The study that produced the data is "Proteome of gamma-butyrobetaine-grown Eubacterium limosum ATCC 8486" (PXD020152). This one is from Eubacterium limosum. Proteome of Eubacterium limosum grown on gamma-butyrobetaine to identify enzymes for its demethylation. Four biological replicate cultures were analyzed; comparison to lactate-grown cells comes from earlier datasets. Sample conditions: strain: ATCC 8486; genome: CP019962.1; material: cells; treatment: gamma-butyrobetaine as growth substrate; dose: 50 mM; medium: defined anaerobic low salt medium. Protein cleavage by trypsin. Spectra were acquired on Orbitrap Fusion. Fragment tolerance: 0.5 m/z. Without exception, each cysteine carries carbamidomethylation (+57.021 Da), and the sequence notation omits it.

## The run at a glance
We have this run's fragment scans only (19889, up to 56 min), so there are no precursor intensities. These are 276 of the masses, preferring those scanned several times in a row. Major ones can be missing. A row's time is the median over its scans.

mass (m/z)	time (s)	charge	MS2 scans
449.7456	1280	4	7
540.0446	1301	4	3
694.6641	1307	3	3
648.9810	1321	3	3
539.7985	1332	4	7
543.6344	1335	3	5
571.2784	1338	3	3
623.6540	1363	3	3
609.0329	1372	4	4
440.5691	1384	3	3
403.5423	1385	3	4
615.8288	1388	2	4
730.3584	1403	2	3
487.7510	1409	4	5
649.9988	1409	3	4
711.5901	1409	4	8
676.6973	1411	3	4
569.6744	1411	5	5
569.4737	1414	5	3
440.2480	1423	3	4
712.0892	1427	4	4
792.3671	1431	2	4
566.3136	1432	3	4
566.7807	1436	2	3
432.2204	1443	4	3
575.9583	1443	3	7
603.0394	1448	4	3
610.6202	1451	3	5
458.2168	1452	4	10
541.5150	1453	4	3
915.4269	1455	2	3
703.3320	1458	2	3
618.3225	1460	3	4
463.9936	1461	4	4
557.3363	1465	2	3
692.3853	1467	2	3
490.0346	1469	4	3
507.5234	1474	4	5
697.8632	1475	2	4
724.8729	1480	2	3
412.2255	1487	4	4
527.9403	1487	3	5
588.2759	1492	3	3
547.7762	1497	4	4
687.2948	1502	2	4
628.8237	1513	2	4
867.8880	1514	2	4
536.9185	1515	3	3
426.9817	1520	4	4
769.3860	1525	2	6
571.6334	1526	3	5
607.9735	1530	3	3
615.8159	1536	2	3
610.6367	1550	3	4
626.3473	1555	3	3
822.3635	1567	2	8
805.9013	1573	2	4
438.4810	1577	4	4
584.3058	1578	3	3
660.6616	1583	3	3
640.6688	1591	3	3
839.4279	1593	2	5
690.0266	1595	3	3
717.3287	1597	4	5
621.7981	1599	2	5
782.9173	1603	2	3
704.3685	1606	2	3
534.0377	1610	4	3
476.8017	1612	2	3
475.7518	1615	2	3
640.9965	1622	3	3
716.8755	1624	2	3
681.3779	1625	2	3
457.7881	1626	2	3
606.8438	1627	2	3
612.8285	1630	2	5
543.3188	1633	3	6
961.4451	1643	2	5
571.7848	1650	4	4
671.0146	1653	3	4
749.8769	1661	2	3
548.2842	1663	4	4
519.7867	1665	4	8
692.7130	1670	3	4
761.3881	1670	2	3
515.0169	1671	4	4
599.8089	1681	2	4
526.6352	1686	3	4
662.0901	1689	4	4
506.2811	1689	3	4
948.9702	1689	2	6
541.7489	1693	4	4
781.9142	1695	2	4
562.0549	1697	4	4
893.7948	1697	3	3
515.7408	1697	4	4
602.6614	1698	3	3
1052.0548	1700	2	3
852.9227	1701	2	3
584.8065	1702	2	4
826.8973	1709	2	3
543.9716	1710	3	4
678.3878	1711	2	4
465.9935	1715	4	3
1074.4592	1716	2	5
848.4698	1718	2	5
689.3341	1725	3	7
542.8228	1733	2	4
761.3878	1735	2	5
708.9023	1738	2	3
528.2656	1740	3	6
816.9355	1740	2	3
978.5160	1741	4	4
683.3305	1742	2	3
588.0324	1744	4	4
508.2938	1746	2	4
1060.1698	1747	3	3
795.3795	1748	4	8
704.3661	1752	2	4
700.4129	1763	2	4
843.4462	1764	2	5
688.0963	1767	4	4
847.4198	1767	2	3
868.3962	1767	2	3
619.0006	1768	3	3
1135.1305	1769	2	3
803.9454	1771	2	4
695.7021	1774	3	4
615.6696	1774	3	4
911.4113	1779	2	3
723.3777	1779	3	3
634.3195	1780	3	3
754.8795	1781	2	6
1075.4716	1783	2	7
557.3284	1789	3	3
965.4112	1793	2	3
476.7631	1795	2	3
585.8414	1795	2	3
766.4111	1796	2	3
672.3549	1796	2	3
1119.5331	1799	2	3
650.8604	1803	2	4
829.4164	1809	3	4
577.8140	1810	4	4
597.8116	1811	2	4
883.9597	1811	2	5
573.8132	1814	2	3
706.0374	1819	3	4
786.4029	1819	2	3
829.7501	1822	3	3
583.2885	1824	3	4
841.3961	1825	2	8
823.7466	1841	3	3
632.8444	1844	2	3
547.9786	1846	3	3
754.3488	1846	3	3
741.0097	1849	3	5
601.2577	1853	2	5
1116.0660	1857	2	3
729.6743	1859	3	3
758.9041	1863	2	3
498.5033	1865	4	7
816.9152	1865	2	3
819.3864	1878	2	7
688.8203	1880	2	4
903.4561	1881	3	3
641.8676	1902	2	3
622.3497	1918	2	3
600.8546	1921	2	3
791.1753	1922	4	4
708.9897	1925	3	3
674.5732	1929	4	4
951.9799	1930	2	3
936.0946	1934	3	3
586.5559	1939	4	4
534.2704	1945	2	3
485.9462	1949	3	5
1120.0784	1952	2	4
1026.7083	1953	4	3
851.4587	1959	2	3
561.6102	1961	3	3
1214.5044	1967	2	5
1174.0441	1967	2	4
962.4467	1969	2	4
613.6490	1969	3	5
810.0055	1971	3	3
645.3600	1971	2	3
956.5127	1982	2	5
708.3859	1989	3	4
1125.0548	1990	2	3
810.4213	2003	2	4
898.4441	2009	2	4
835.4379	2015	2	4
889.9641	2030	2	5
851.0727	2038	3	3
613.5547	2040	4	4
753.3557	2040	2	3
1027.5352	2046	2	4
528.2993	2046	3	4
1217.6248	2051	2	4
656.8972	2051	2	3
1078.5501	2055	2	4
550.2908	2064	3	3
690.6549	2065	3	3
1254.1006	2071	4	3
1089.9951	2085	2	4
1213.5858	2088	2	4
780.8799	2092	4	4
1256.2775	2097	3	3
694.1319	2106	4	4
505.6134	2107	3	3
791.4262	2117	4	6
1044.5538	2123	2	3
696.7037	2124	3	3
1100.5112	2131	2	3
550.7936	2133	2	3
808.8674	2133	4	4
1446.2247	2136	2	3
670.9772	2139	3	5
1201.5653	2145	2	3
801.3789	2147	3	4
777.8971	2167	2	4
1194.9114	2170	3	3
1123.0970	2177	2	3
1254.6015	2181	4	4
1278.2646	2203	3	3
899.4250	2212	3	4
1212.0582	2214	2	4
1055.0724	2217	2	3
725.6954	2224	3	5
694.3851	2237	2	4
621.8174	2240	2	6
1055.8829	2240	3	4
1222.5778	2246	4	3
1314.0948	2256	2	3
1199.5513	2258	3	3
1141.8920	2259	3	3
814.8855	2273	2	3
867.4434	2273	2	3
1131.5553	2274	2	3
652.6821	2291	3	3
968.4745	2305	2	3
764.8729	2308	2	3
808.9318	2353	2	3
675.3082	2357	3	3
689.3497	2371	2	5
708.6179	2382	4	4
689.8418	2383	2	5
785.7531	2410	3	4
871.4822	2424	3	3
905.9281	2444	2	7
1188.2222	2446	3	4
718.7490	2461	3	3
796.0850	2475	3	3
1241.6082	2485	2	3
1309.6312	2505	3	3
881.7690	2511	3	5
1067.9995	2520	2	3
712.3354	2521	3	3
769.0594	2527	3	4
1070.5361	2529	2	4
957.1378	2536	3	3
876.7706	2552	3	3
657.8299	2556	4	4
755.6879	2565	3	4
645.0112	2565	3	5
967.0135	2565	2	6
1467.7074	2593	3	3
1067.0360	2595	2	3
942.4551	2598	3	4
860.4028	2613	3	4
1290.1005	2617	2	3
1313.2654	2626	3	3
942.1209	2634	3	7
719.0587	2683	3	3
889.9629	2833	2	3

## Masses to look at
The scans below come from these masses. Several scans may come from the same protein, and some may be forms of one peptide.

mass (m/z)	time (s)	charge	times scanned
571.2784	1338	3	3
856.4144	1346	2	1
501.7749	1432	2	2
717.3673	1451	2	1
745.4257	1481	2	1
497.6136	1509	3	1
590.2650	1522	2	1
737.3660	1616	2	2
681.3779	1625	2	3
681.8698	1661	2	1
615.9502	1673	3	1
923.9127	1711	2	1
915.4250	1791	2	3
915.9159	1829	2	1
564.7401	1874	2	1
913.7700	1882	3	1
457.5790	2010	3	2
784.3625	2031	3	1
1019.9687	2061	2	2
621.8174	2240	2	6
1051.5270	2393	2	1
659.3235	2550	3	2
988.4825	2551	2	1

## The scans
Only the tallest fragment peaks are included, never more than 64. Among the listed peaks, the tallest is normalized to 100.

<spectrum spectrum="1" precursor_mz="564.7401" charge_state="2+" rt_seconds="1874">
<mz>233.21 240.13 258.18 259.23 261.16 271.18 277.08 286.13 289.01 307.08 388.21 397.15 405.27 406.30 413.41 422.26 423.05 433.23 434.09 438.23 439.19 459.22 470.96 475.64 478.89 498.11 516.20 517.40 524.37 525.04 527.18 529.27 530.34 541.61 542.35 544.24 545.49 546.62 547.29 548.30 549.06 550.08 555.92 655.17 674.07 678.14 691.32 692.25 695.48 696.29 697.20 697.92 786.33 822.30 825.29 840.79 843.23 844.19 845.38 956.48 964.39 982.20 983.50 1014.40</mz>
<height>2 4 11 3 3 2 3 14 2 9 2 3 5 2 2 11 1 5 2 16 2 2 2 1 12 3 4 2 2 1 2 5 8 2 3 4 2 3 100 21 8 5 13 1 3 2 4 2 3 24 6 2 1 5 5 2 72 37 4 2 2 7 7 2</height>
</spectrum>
Leading candidate: N[Deamidated]GIFEEMCK
Match confidence: 98%
Fragment ions:
258.18	a3
286.13	b3
307.08	y2
422.26	y6²⁺
433.23	b4
434.09	b4+i
438.23	y3
439.19	y3+i
478.89	y7²⁺
544.24	b5-H2O
555.92	prec-H2O²⁺
691.32	b6
692.25	b6+i
696.29	y5
697.20	y5+i
822.30	b7
825.29	y6-H2O
843.23	y6
844.19	y6+i
964.39	b8-H2O
982.20	b8

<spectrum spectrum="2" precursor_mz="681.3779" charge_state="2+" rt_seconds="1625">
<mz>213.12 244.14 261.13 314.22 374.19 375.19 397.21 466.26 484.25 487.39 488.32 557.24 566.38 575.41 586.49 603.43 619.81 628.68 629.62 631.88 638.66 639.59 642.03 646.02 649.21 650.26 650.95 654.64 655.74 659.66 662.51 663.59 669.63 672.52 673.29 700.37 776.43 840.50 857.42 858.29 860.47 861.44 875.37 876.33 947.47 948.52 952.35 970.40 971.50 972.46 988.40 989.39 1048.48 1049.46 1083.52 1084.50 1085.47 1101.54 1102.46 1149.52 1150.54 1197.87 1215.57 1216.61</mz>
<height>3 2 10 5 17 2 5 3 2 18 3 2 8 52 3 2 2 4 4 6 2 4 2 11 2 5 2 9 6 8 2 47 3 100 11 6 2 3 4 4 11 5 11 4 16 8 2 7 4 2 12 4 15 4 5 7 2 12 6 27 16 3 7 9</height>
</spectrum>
Leading candidate: VLTTSCNVLLNK
Match confidence: 99%
Fragment ions:
213.12	b2
244.14	y2-NH3
261.13	y2
314.22	b3
374.19	y3
375.19	y3+i
397.21	b4-H2O
484.25	b5-H2O
487.39	y4
488.32	y4+i
566.38	y10-H2O²⁺
575.41	y10²⁺
586.49	y5
631.88	y11²⁺
672.52	prec-H2O²⁺
700.37	y6
776.43	b7
857.42	b8-H2O
858.29	b8-NH3
860.47	y7
861.44	y7+i
875.37	b8
876.33	b8+i
947.47	y8
948.52	y8+i
970.40	b9-H2O
988.40	b9
989.39	b9+i
1048.48	y9
1049.46	y9+i
1083.52	b10-H2O
1084.50	b10-NH3
1085.47	b10-NH3+i
1101.54	b10
1102.46	b10+i
1149.52	y10
1150.54	y10+i
1215.57	b11

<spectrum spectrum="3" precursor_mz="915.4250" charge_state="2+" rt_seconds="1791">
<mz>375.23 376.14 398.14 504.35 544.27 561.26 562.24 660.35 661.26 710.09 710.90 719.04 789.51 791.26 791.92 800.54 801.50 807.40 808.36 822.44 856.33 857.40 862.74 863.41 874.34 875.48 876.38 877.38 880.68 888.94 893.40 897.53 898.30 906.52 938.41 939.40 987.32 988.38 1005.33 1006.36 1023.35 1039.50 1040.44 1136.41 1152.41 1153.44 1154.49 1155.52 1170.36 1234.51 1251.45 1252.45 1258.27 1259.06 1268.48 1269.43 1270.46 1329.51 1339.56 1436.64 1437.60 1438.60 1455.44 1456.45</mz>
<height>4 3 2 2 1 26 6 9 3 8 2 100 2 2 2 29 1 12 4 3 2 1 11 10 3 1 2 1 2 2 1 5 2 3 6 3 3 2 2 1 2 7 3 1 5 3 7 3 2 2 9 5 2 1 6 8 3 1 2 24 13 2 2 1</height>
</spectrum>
Leading candidate: ETYPANDTMFVGETVR
Match confidence: 99%
Fragment ions:
375.23	y3
561.26	y5
562.24	b5
660.35	y6
661.26	y6+i
719.04	y13²⁺
791.26	b7
800.54	y14²⁺
807.40	y7
808.36	y7+i
874.34	b8-H2O
875.48	b8-H2O+i
906.52	prec-H2O²⁺
938.41	y8
939.40	y8+i
1005.33	b9-H2O
1023.35	b9
1039.50	y9
1040.44	y9+i
1152.41	b10-H2O
1154.49	y10
1155.52	y10+i
1251.45	b11-H2O
1268.48	y11
1269.43	b11
1270.46	b11+i
1436.64	y13

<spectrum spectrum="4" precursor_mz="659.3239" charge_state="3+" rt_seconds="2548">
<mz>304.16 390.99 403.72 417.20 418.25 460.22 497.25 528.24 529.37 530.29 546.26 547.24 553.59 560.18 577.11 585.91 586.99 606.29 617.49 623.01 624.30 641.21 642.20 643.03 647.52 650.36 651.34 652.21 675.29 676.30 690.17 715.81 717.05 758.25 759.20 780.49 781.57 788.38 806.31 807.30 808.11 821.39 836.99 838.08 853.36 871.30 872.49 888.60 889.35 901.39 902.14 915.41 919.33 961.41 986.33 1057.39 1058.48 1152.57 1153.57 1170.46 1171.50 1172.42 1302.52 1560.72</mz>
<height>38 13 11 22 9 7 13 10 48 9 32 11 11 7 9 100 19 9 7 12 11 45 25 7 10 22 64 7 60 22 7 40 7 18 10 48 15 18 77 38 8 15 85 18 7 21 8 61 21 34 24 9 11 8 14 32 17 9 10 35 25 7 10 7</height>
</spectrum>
Leading candidate: TVAEDEIIDALMEEIER
Match confidence: 99%
Fragment ions:
304.16	y2
403.72	y6²⁺
417.20	y3
460.22	y7²⁺
528.24	y4-H2O
529.37	b10²⁺
546.26	y4
547.24	y4+i
553.59	y9²⁺
585.91	b11²⁺
651.34	b12²⁺
675.29	y5
676.30	y5+i
715.81	b13²⁺
758.25	b7
759.20	b7+i
780.49	b14²⁺
788.38	y13²⁺
806.31	y6
807.30	y6+i
836.99	b15²⁺
871.30	b8
872.49	b8+i
888.60	y15²⁺
901.39	b16²⁺
919.33	y7
986.33	b9
1057.39	b10
1058.48	b10+i
1152.57	b11-H2O
1170.46	b11
1171.50	b11+i

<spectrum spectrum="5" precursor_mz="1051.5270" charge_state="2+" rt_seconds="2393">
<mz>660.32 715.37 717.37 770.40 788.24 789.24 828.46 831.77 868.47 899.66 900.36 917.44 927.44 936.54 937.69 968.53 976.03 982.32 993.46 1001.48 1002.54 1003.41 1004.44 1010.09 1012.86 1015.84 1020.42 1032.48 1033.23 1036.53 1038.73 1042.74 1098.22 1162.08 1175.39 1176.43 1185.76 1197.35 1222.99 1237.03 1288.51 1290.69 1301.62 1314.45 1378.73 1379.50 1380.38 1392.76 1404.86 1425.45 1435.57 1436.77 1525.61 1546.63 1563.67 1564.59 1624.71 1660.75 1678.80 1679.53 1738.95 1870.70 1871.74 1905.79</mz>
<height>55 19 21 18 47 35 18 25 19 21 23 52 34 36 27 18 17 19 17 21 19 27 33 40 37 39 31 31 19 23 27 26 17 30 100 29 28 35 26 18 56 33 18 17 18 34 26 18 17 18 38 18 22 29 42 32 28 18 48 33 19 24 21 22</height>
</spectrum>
Leading candidate: unknown

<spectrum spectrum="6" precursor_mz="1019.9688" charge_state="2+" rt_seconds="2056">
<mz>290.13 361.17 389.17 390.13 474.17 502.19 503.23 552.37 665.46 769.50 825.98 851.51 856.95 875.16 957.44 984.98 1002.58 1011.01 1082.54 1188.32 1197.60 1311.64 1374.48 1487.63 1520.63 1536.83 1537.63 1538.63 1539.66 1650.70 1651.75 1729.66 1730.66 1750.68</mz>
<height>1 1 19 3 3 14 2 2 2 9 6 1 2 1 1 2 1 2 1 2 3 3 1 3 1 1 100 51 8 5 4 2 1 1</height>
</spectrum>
Leading candidate: CEVIPENDCAWIEIYK
Match confidence: 99%
Fragment ions:
290.13	b2
361.17	a3
389.17	b3
390.13	b3+i
474.17	a4
502.19	b4
503.23	b4+i
552.37	y4
665.46	y5
769.50	y12²⁺
825.98	y13²⁺
851.51	y6
957.44	b8
1197.60	y9
1311.64	y10
1374.48	b11
1487.63	b12
1537.63	y12
1538.63	y12+i
1650.70	y13
1651.75	y13+i

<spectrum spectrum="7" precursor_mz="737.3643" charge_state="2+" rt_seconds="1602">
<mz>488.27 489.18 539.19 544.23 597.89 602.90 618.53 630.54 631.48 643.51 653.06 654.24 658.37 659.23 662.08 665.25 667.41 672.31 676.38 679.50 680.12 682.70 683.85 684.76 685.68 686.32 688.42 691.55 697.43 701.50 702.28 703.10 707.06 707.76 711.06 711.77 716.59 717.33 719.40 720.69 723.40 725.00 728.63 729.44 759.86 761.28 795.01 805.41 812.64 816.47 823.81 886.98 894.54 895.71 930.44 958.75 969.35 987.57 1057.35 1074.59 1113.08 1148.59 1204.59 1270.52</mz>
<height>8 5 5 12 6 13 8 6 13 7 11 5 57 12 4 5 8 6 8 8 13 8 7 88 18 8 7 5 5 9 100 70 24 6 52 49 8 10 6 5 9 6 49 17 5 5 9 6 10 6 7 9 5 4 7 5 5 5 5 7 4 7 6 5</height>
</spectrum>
Leading candidate: VAVMGCVVNGPGEGK
Match confidence: 99%
Fragment ions:
544.23	y6
602.90	y12²⁺
618.53	b6
658.37	y7
659.23	y7+i
717.33	b7
728.63	prec-H2O²⁺
816.47	b8
930.44	b9
969.35	b10-H2O
987.57	b10
1204.59	y12
1270.52	b13

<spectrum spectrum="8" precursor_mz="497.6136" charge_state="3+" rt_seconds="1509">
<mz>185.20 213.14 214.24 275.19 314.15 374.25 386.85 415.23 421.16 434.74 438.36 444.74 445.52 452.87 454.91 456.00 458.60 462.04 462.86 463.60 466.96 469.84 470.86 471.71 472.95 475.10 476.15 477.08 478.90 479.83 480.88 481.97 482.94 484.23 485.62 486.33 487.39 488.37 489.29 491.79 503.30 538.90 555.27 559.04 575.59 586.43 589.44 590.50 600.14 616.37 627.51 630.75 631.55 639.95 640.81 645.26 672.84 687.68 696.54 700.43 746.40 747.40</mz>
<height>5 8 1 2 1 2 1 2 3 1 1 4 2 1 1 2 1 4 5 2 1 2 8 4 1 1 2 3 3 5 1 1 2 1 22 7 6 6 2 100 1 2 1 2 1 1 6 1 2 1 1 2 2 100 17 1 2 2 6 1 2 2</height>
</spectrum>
Relative to scan 2, the neutral mass is about 129.08 Da heavier. Shared peaks include that scan's b2. Moved by the same mass, divided by the ion's charge: that scan's y10²⁺ to 639.95 (y11²⁺ here), y11²⁺ to 696.54 (y12²⁺ here).
Leading candidate: VLTTSCNVLLN[Deamidated]KK
Match confidence: 95%
Fragment ions:
185.20	a2
213.14	b2
485.62	b9-H2O²⁺
491.79	prec-H2O³⁺
589.44	y10²⁺
639.95	y11²⁺
696.54	y12²⁺

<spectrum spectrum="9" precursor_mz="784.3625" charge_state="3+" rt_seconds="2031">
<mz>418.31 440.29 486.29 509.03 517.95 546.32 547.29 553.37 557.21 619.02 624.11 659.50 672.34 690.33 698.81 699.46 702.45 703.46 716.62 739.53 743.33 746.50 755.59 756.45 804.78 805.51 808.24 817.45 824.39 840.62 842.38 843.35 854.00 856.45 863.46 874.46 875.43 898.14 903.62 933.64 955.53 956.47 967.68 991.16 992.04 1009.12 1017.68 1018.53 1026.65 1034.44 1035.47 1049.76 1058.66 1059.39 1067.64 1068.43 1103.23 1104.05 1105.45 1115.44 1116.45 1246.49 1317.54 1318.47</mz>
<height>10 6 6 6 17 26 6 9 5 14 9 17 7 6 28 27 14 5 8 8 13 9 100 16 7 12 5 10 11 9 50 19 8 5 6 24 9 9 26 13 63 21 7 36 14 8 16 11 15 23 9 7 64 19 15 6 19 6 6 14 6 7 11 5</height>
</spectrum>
Leading candidate: GELGEADAVLCMACGDGVQTVAK
Match confidence: 99%
Fragment ions:
418.31	y4
486.29	b5
517.95	y10²⁺
546.32	y5
547.29	y5+i
553.37	y11²⁺
557.21	b6
619.02	y12²⁺
624.11	b12²⁺
659.50	b13²⁺
672.34	b7
698.81	y13²⁺
702.45	y7
703.46	y7+i
739.53	b14²⁺
743.33	b8
746.50	y14-H2O²⁺
755.59	y14²⁺
804.78	y15²⁺
817.45	y8
824.39	b9-H2O
840.62	y16²⁺
842.38	b9
843.35	b9+i
854.00	b17²⁺
856.45	y9-H2O
874.46	y9
875.43	y9+i
898.14	y17²⁺
903.62	b18²⁺
933.64	y18²⁺
955.53	b10
956.47	b10+i
967.68	b19²⁺
1009.12	b20-H2O²⁺
1026.65	y20²⁺
1034.44	y10
1035.47	y10+i
1058.66	b21-H2O²⁺
1067.64	b21²⁺
1103.23	b22²⁺
1105.45	y11
1115.44	b11
1116.45	b11+i
1246.49	b12
1317.54	b13
1318.47	b13+i

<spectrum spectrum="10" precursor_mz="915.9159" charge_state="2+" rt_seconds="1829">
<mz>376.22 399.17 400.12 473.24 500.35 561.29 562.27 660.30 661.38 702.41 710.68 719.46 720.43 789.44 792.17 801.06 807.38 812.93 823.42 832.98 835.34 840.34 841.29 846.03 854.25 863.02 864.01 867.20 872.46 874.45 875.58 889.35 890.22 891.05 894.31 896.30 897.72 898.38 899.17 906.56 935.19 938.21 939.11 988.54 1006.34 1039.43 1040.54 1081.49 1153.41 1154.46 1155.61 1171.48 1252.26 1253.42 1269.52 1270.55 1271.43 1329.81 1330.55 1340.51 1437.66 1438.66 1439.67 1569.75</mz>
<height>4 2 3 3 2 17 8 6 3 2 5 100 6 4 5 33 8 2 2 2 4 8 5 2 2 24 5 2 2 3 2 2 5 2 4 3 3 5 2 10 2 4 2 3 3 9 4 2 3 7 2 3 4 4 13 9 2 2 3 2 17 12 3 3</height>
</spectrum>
Against scan 3, the neutral mass is about 0.98 Da heavier. Recurring here: that scan's y5, y7, y9 and y13²⁺.
Leading candidate: ETYPAN[Deamidated]DTMFVGETVR
Match confidence: 95%
Fragment ions:
376.22	b3-H2O
473.24	b4-H2O
561.29	y5
719.46	y13²⁺
789.44	y7-H2O
792.17	b7
801.06	y14²⁺
807.38	y7
906.56	prec-H2O²⁺
1006.34	b9-H2O
1039.43	y9
1040.54	y9+i
1153.41	b10-H2O
1171.48	b10
1269.52	y11
1340.51	y12
1437.66	y13
1438.66	y13+i

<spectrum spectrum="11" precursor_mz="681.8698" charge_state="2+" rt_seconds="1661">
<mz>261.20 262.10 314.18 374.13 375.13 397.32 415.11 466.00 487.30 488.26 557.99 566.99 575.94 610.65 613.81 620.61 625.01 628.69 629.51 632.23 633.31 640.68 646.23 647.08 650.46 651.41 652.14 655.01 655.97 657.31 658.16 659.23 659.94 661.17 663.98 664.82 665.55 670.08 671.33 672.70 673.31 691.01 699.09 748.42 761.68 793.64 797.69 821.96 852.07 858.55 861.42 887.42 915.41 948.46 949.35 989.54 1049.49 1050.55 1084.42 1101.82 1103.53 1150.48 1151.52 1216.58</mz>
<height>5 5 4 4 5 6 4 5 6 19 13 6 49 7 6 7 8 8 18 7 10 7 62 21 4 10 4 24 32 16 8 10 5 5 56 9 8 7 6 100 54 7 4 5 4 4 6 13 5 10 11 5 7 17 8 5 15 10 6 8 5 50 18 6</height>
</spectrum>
Leading candidate: VLTTSCNVLLN[Deamidated]K
Match confidence: 80%
Close rivals: VLTTSCN[Deamidated]VLLNK 15%
Fragment ions for the leading candidate:
262.10	y2
314.18	b3
375.13	y3
397.32	b4-H2O
415.11	b4
488.26	y4
575.94	y10²⁺
672.70	prec-H2O²⁺
748.42	a7
861.42	y7
948.46	y8
949.35	y8+i
1049.49	y9
1050.55	y9+i
1150.48	y10
1151.52	y10+i
1216.58	b11

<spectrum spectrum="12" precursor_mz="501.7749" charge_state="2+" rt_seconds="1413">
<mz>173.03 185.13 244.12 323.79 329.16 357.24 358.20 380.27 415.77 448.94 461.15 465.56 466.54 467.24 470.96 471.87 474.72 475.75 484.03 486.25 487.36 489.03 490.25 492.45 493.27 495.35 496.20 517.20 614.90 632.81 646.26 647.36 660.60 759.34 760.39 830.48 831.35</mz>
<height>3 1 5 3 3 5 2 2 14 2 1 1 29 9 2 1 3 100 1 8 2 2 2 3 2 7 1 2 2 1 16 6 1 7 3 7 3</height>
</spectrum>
Leading candidate: TAAICPITR
Match confidence: 99%
Fragment ions:
173.03	b2
244.12	b3
323.79	y5²⁺
329.16	a4
357.24	b4
380.27	y6²⁺
415.77	y7²⁺
486.25	y4
487.36	y4+i
517.20	b5
646.26	y5
647.36	y5+i
759.34	y6
760.39	y6+i
830.48	y7
831.35	y7+i

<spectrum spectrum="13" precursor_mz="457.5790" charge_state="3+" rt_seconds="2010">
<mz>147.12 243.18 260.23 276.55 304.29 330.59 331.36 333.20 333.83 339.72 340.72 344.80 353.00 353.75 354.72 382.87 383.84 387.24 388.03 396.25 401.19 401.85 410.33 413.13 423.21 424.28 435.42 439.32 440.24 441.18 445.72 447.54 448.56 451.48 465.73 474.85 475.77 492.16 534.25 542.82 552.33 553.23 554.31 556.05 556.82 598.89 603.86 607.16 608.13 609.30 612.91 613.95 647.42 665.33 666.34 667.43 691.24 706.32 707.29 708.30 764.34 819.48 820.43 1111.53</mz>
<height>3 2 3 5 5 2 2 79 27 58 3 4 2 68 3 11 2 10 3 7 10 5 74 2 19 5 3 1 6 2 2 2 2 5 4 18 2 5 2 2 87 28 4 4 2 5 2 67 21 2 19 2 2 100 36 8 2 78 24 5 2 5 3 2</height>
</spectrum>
Leading candidate: KSFEDVLEYLK
Match confidence: 99%
Fragment ions:
147.12	y1
243.18	y2-NH3
260.23	y2
304.29	b5²⁺
333.20	y5²⁺
353.75	b6²⁺
382.87	y6²⁺
401.19	b7-H2O²⁺
410.33	b7²⁺
423.21	y3
424.28	y3+i
440.24	y7²⁺
465.73	b8-H2O²⁺
474.85	b8²⁺
492.16	b4
534.25	y4-H2O
552.33	y4
553.23	y4+i
603.86	b10-H2O²⁺
607.16	b5
608.13	b5+i
612.91	b10²⁺ or y10-H2O²⁺
665.33	y5
666.34	y5+i
706.32	b6
707.29	b6+i
764.34	y6
819.48	b7
820.43	b7+i
1111.53	b9

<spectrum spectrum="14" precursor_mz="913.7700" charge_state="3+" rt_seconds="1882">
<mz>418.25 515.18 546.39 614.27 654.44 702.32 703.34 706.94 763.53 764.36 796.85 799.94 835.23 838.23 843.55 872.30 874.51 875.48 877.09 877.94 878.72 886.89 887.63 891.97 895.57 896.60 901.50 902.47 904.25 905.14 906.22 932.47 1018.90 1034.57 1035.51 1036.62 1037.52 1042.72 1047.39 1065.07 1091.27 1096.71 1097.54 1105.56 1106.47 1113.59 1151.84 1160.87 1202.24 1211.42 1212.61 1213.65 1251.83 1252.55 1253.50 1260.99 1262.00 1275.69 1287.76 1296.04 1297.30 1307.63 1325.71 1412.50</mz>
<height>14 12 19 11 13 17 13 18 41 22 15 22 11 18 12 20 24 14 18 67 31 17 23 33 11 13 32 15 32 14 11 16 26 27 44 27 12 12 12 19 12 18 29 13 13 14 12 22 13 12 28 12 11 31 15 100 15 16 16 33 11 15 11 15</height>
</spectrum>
Leading candidate: EIKGELGEADAVLCM[Oxidation]ACGDGVQTVAK with an M+2 precursor
Match confidence: 99%
Fragment ions:
418.25	y4
546.39	y5
654.44	b13-H2O²⁺
702.32	y7
706.94	y13²⁺
763.53	y14²⁺
843.55	b16-H2O²⁺
874.51	y9
875.48	y9+i
932.47	b17²⁺ or y18-H2O²⁺
1034.57	y10
1091.27	y21²⁺
1096.71	b21²⁺
1105.56	y11
1113.59	b11
1160.87	b22²⁺
1202.24	b23-H2O²⁺
1211.42	b23²⁺
1212.61	b12
1213.65	b12+i
1252.55	y12
1253.50	y12+i
1260.99	b24²⁺
1296.04	b25²⁺
1325.71	b13

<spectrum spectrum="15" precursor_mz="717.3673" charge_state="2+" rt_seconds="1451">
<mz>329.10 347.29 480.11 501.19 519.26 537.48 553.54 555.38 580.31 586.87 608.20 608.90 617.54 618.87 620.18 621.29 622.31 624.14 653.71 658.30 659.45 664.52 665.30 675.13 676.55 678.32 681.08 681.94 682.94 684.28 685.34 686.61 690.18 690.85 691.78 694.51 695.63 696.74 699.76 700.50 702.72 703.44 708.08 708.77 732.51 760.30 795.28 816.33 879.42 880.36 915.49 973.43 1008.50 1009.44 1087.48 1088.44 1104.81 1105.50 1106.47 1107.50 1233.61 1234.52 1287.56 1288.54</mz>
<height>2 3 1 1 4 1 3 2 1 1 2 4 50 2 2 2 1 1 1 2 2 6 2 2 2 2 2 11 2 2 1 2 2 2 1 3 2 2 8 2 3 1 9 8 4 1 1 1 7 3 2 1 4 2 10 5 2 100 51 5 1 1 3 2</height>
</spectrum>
Leading candidate: AEKPEFNVGDTVK
Match confidence: 99%
Fragment ions:
347.29	y3
519.26	y5
553.54	y10²⁺
617.54	y11²⁺
681.94	y12²⁺
708.08	prec-H2O²⁺
732.51	y7
879.42	y8
880.36	y8+i
915.49	b8
1008.50	y9
1009.44	y9+i
1087.48	b10
1105.50	y10
1106.47	y10+i
1287.56	b12
1288.54	b12+i

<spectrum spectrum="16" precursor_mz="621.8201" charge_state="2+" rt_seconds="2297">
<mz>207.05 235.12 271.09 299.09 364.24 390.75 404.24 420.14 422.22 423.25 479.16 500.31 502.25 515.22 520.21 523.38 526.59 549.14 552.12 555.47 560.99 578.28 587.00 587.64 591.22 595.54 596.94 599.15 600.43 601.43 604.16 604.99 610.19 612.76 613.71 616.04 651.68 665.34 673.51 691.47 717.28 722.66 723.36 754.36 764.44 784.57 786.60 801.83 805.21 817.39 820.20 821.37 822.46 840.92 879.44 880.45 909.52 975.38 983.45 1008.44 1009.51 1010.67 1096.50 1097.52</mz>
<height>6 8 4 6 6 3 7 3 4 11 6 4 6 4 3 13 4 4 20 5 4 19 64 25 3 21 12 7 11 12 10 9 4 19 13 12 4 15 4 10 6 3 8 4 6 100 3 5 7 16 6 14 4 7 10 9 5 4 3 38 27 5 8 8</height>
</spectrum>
Compared with scan 13, the neutral mass is about 128.09 Da lighter. Shared peaks include that scan's y3, y5 and y6. Shifted by that mass: that scan's b4 to 364.24 (b3 here), b5 to 479.16 (b4 here), b9 to 983.45 (b8 here).
Leading candidate: SFEDVLEYLK
Match confidence: 99%
Fragment ions:
207.05	a2
235.12	b2
364.24	b3
423.25	y3
479.16	b4
578.28	b5 or y9²⁺
612.76	prec-H2O²⁺
665.34	y5
764.44	y6
820.20	b7
879.44	y7
983.45	b8
1008.44	y8
1009.51	y8+i
1096.50	b9

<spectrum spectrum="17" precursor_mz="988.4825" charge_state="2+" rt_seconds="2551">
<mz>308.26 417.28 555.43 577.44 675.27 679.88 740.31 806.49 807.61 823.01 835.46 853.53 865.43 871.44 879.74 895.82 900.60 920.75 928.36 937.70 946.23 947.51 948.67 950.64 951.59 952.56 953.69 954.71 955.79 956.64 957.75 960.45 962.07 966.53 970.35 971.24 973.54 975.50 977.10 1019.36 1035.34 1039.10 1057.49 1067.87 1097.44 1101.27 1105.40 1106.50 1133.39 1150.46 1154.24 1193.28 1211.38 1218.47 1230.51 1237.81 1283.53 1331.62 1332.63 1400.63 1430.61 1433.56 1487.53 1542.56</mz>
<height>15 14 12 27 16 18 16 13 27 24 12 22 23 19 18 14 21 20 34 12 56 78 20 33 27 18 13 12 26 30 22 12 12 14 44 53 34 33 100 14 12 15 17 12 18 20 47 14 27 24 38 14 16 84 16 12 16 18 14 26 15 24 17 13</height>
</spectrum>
Same neutral mass as scan 4, in a different charge state and at about the same time. Recurring here: scan 4's b8, b10, y3, y5 and y6.
Leading candidate: TVAEDEIIDALMEEIER
Match confidence: 99%
Fragment ions:
417.28	y3
675.27	y5
740.31	b7-H2O
806.49	y6
871.44	b8
1057.49	b10
1105.40	y9
1106.50	y9+i
1218.47	y10
1283.53	b12-H2O
1331.62	y11
1332.63	y11+i
1430.61	b13

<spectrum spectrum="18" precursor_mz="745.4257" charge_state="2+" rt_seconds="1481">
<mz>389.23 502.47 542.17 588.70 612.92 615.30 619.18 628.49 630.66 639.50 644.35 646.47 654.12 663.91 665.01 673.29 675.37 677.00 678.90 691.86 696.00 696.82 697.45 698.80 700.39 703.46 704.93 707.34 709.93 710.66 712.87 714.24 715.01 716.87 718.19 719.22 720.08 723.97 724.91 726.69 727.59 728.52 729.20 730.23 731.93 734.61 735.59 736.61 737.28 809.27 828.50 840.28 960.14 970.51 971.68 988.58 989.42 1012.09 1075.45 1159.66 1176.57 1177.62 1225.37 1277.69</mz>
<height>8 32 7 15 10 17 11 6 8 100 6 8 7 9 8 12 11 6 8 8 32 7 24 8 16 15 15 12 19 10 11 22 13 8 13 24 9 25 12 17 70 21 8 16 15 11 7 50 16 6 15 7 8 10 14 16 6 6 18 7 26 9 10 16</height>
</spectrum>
Relative to scan 2, the neutral mass is about 128.10 Da heavier. Shifted by that mass: that scan's y2 to 389.23 (y3 here), y4 to 615.30 (y5 here), y6 to 828.50 (y7 here), y8 to 1075.45 (y9 here), y9 to 1176.57 (y10 here).
Leading candidate: VLTTSCNVLLNKK
Match confidence: 99%
Fragment ions:
389.23	y3
502.47	y4 or b5
615.30	y5
639.50	y11²⁺
644.35	b6-H2O
696.00	y12²⁺
697.45	y6-NH3
736.61	prec-H2O²⁺
828.50	y7
970.51	b9-H2O
988.58	y8 or b9
1075.45	y9
1159.66	y10-NH3
1176.57	y10
1177.62	y10+i
1277.69	y11

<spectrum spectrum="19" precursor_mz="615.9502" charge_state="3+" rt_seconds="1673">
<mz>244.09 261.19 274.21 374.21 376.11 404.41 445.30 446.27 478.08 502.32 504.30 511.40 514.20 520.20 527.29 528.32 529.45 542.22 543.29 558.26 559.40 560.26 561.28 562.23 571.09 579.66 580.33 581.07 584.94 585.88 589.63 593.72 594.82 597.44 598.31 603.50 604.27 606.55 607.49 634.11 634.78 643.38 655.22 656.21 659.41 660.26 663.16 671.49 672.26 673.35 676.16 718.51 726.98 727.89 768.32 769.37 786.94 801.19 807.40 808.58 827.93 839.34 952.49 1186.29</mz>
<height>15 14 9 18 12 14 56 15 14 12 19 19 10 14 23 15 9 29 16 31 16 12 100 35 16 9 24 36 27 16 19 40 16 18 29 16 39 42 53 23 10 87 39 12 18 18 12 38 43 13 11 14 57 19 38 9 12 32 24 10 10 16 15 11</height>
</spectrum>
Relative to scan 3, this peptide measures about 15.99 Da heavier. Recurring here: scan 3's y5, y6 and y7. Shifted by that mass, divided by the ion's charge: scan 3's y13²⁺ to 726.98.
Leading candidate: ETYPANDTM[Oxidation]FVGETVR
Match confidence: 99%
Fragment ions:
274.21	y2
376.11	b3-H2O
404.41	y7²⁺
478.08	y8²⁺
504.30	y4
511.40	b9-H2O²⁺
520.20	b9²⁺
561.28	y5
584.94	b10-H2O²⁺
593.72	b10²⁺
660.26	y6
672.26	b12²⁺
676.16	b6
726.98	y13²⁺
786.94	b14²⁺
807.40	y7
1186.29	b10

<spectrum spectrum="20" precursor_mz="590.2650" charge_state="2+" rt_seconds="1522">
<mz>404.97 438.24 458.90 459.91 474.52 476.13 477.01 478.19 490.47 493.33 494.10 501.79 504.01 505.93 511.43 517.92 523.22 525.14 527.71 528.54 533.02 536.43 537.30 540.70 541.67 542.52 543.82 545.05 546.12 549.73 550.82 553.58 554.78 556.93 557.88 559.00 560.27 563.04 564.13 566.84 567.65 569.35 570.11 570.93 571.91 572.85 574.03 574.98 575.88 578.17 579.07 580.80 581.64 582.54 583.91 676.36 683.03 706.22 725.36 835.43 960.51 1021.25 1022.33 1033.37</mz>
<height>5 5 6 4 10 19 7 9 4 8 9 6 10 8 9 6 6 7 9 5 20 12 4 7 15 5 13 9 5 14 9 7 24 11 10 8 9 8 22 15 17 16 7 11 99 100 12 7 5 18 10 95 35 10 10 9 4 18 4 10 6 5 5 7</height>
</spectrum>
Leading candidate: TGGEEEVEAMK
Match confidence: 90%
Fragment ions:
478.19	y4
511.43	y9²⁺
560.27	y5-NH3
580.80	prec-H2O²⁺
706.22	y6
835.43	y7
1033.37	b10

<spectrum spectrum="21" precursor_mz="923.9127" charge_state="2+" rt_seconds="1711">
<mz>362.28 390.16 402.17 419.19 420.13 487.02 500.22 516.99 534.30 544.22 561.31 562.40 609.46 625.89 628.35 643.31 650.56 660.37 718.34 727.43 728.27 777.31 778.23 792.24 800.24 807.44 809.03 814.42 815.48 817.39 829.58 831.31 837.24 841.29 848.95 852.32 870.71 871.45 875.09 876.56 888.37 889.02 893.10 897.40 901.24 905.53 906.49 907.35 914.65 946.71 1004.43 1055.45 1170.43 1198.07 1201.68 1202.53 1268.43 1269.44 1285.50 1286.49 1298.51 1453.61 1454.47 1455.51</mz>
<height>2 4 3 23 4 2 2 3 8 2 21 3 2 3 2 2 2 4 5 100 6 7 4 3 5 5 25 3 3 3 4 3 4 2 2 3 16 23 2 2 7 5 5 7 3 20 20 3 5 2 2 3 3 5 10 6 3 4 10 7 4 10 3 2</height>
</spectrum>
Relative to scan 19, this peptide measures about 0.98 Da heavier. Recurring here: that scan's y5, y6, y7 and y13²⁺.
Leading candidate: ETYPAN[Deamidated]DTM[Oxidation]FVGETVR
Match confidence: 98%
Fragment ions:
534.30	a5
561.31	y5
562.40	y5+i
660.37	y6
727.43	y13²⁺
792.24	b7
807.44	y7
809.03	y14²⁺
1055.45	y9
1269.44	b11-NH3
1285.50	y11
1286.49	b11
1453.61	y13

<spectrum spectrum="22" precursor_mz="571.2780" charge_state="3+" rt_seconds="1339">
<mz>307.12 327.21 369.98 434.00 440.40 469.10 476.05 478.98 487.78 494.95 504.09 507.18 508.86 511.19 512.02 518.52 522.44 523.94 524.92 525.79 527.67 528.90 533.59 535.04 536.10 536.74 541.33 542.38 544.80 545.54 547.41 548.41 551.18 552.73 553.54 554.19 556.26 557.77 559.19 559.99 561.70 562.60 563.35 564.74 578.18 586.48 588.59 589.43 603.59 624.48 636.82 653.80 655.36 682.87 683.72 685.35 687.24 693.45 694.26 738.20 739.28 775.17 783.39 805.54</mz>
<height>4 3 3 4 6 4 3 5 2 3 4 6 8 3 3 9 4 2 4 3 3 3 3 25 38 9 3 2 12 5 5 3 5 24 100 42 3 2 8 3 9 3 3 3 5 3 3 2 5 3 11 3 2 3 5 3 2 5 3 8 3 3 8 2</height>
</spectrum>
Leading candidate: KVVITGCSECATVCK
Match confidence: 99%
Fragment ions:
307.12	y2
327.21	b3
507.18	y4
541.33	b5
578.18	y5
636.82	y11²⁺
738.20	y6
739.28	y6+i
783.39	b14²⁺ or y14-H2O²⁺

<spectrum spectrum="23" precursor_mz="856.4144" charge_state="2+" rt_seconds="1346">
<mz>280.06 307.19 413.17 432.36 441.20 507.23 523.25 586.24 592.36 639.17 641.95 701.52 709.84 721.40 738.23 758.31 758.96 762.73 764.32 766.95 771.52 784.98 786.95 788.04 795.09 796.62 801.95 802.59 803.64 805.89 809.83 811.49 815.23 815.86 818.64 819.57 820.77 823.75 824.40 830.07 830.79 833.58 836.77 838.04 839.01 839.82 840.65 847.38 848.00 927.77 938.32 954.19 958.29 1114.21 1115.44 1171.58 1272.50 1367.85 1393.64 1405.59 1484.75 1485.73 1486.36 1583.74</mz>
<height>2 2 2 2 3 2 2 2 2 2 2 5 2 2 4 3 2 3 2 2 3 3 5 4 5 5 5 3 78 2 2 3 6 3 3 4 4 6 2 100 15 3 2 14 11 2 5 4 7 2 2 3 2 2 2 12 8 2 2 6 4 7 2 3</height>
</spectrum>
The same neutral mass as scan 22, in a different charge state and at about the same time. Recurring here: scan 22's y2, y4 and y6.
Leading candidate: KVVITGCSECATVCK
Match confidence: 90%
Fragment ions:
307.19	y2
507.23	y4
523.25	b5-H2O
586.24	y10²⁺
738.23	y6
758.31	b7
847.38	prec-H2O²⁺
1171.58	y10
1272.50	y11
1405.59	b13
1484.75	y13
1583.74	y14

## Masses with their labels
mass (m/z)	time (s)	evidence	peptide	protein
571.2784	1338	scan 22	KVVITGCSECATVCK	5,10-methylenetetrahydrofolate reductase (A0AAC9QST4)
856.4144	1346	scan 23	KVVITGCSECATVCK	5,10-methylenetetrahydrofolate reductase (A0AAC9QST4)
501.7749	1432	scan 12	TAAICPITR	5,10-methylenetetrahydrofolate reductase (A0AAC9QST4)
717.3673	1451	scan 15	AEKPEFNVGDTVK	rplS
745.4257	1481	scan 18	VLTTSCNVLLNKK	5,10-methylenetetrahydrofolate reductase (A0AAC9QST4)
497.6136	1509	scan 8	VLTTSCNVLLN[Deamidated]KK	5,10-methylenetetrahydrofolate reductase (A0AAC9QST4)
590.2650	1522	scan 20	TGGEEEVEAMK	5,10-methylenetetrahydrofolate reductase (A0AAC9QST4)
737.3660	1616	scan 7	VAVMGCVVNGPGEGK	ispG
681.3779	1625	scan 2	VLTTSCNVLLNK	5,10-methylenetetrahydrofolate reductase (A0AAC9QST4)
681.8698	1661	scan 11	VLTTSCNVLLN[Deamidated]K (site uncertain)	5,10-methylenetetrahydrofolate reductase (A0AAC9QST4)
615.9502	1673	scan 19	ETYPANDTM[Oxidation]FVGETVR	5,10-methylenetetrahydrofolate reductase (A0AAC9QST4)
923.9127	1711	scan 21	ETYPAN[Deamidated]DTM[Oxidation]FVGETVR	5,10-methylenetetrahydrofolate reductase (A0AAC9QST4)
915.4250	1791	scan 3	ETYPANDTMFVGETVR	5,10-methylenetetrahydrofolate reductase (A0AAC9QST4)
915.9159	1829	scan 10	ETYPAN[Deamidated]DTMFVGETVR	5,10-methylenetetrahydrofolate reductase (A0AAC9QST4)
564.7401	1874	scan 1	N[Deamidated]GIFEEMCK	5,10-methylenetetrahydrofolate reductase (A0AAC9QST4)
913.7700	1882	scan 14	EIKGELGEADAVLCM[Oxidation]ACGDGVQTVAK with an M+2 precursor	5,10-methylenetetrahydrofolate reductase (A0AAC9QST4)
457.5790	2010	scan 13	KSFEDVLEYLK	5,10-methylenetetrahydrofolate reductase (A0AAC9QST4)
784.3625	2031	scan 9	GELGEADAVLCMACGDGVQTVAK	5,10-methylenetetrahydrofolate reductase (A0AAC9QST4)
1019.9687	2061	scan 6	CEVIPENDCAWIEIYK	5,10-methylenetetrahydrofolate reductase (A0AAC9QST4)
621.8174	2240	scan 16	SFEDVLEYLK	5,10-methylenetetrahydrofolate reductase (A0AAC9QST4)
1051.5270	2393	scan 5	unlabelled	-
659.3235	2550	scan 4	TVAEDEIIDALMEEIER	ispG
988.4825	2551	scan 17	TVAEDEIIDALMEEIER	ispG

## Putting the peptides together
- Scans 1, 2, 3, 6, 8, 9, 10, 11, 12, 13, 14, 16, 18, 19, 20, 21, 22 and 23: 12 peptides of 5,10-methylenetetrahydrofolate reductase (B2M23_04860, A0AAC9QST4). These scans cover residues 7-17, 21-46, 61-73, 77-102, 107-131, 141-149 and 167-182 of its 221 residues.
- Scans 4, 7 and 17: 2 peptides of 4-hydroxy-3-methylbut-2-en-1-yl diphosphate synthase (flavodoxin) (ispG, A0AAC9QVH3). These scans cover residues 299-313 and 337-353 of its 354 residues.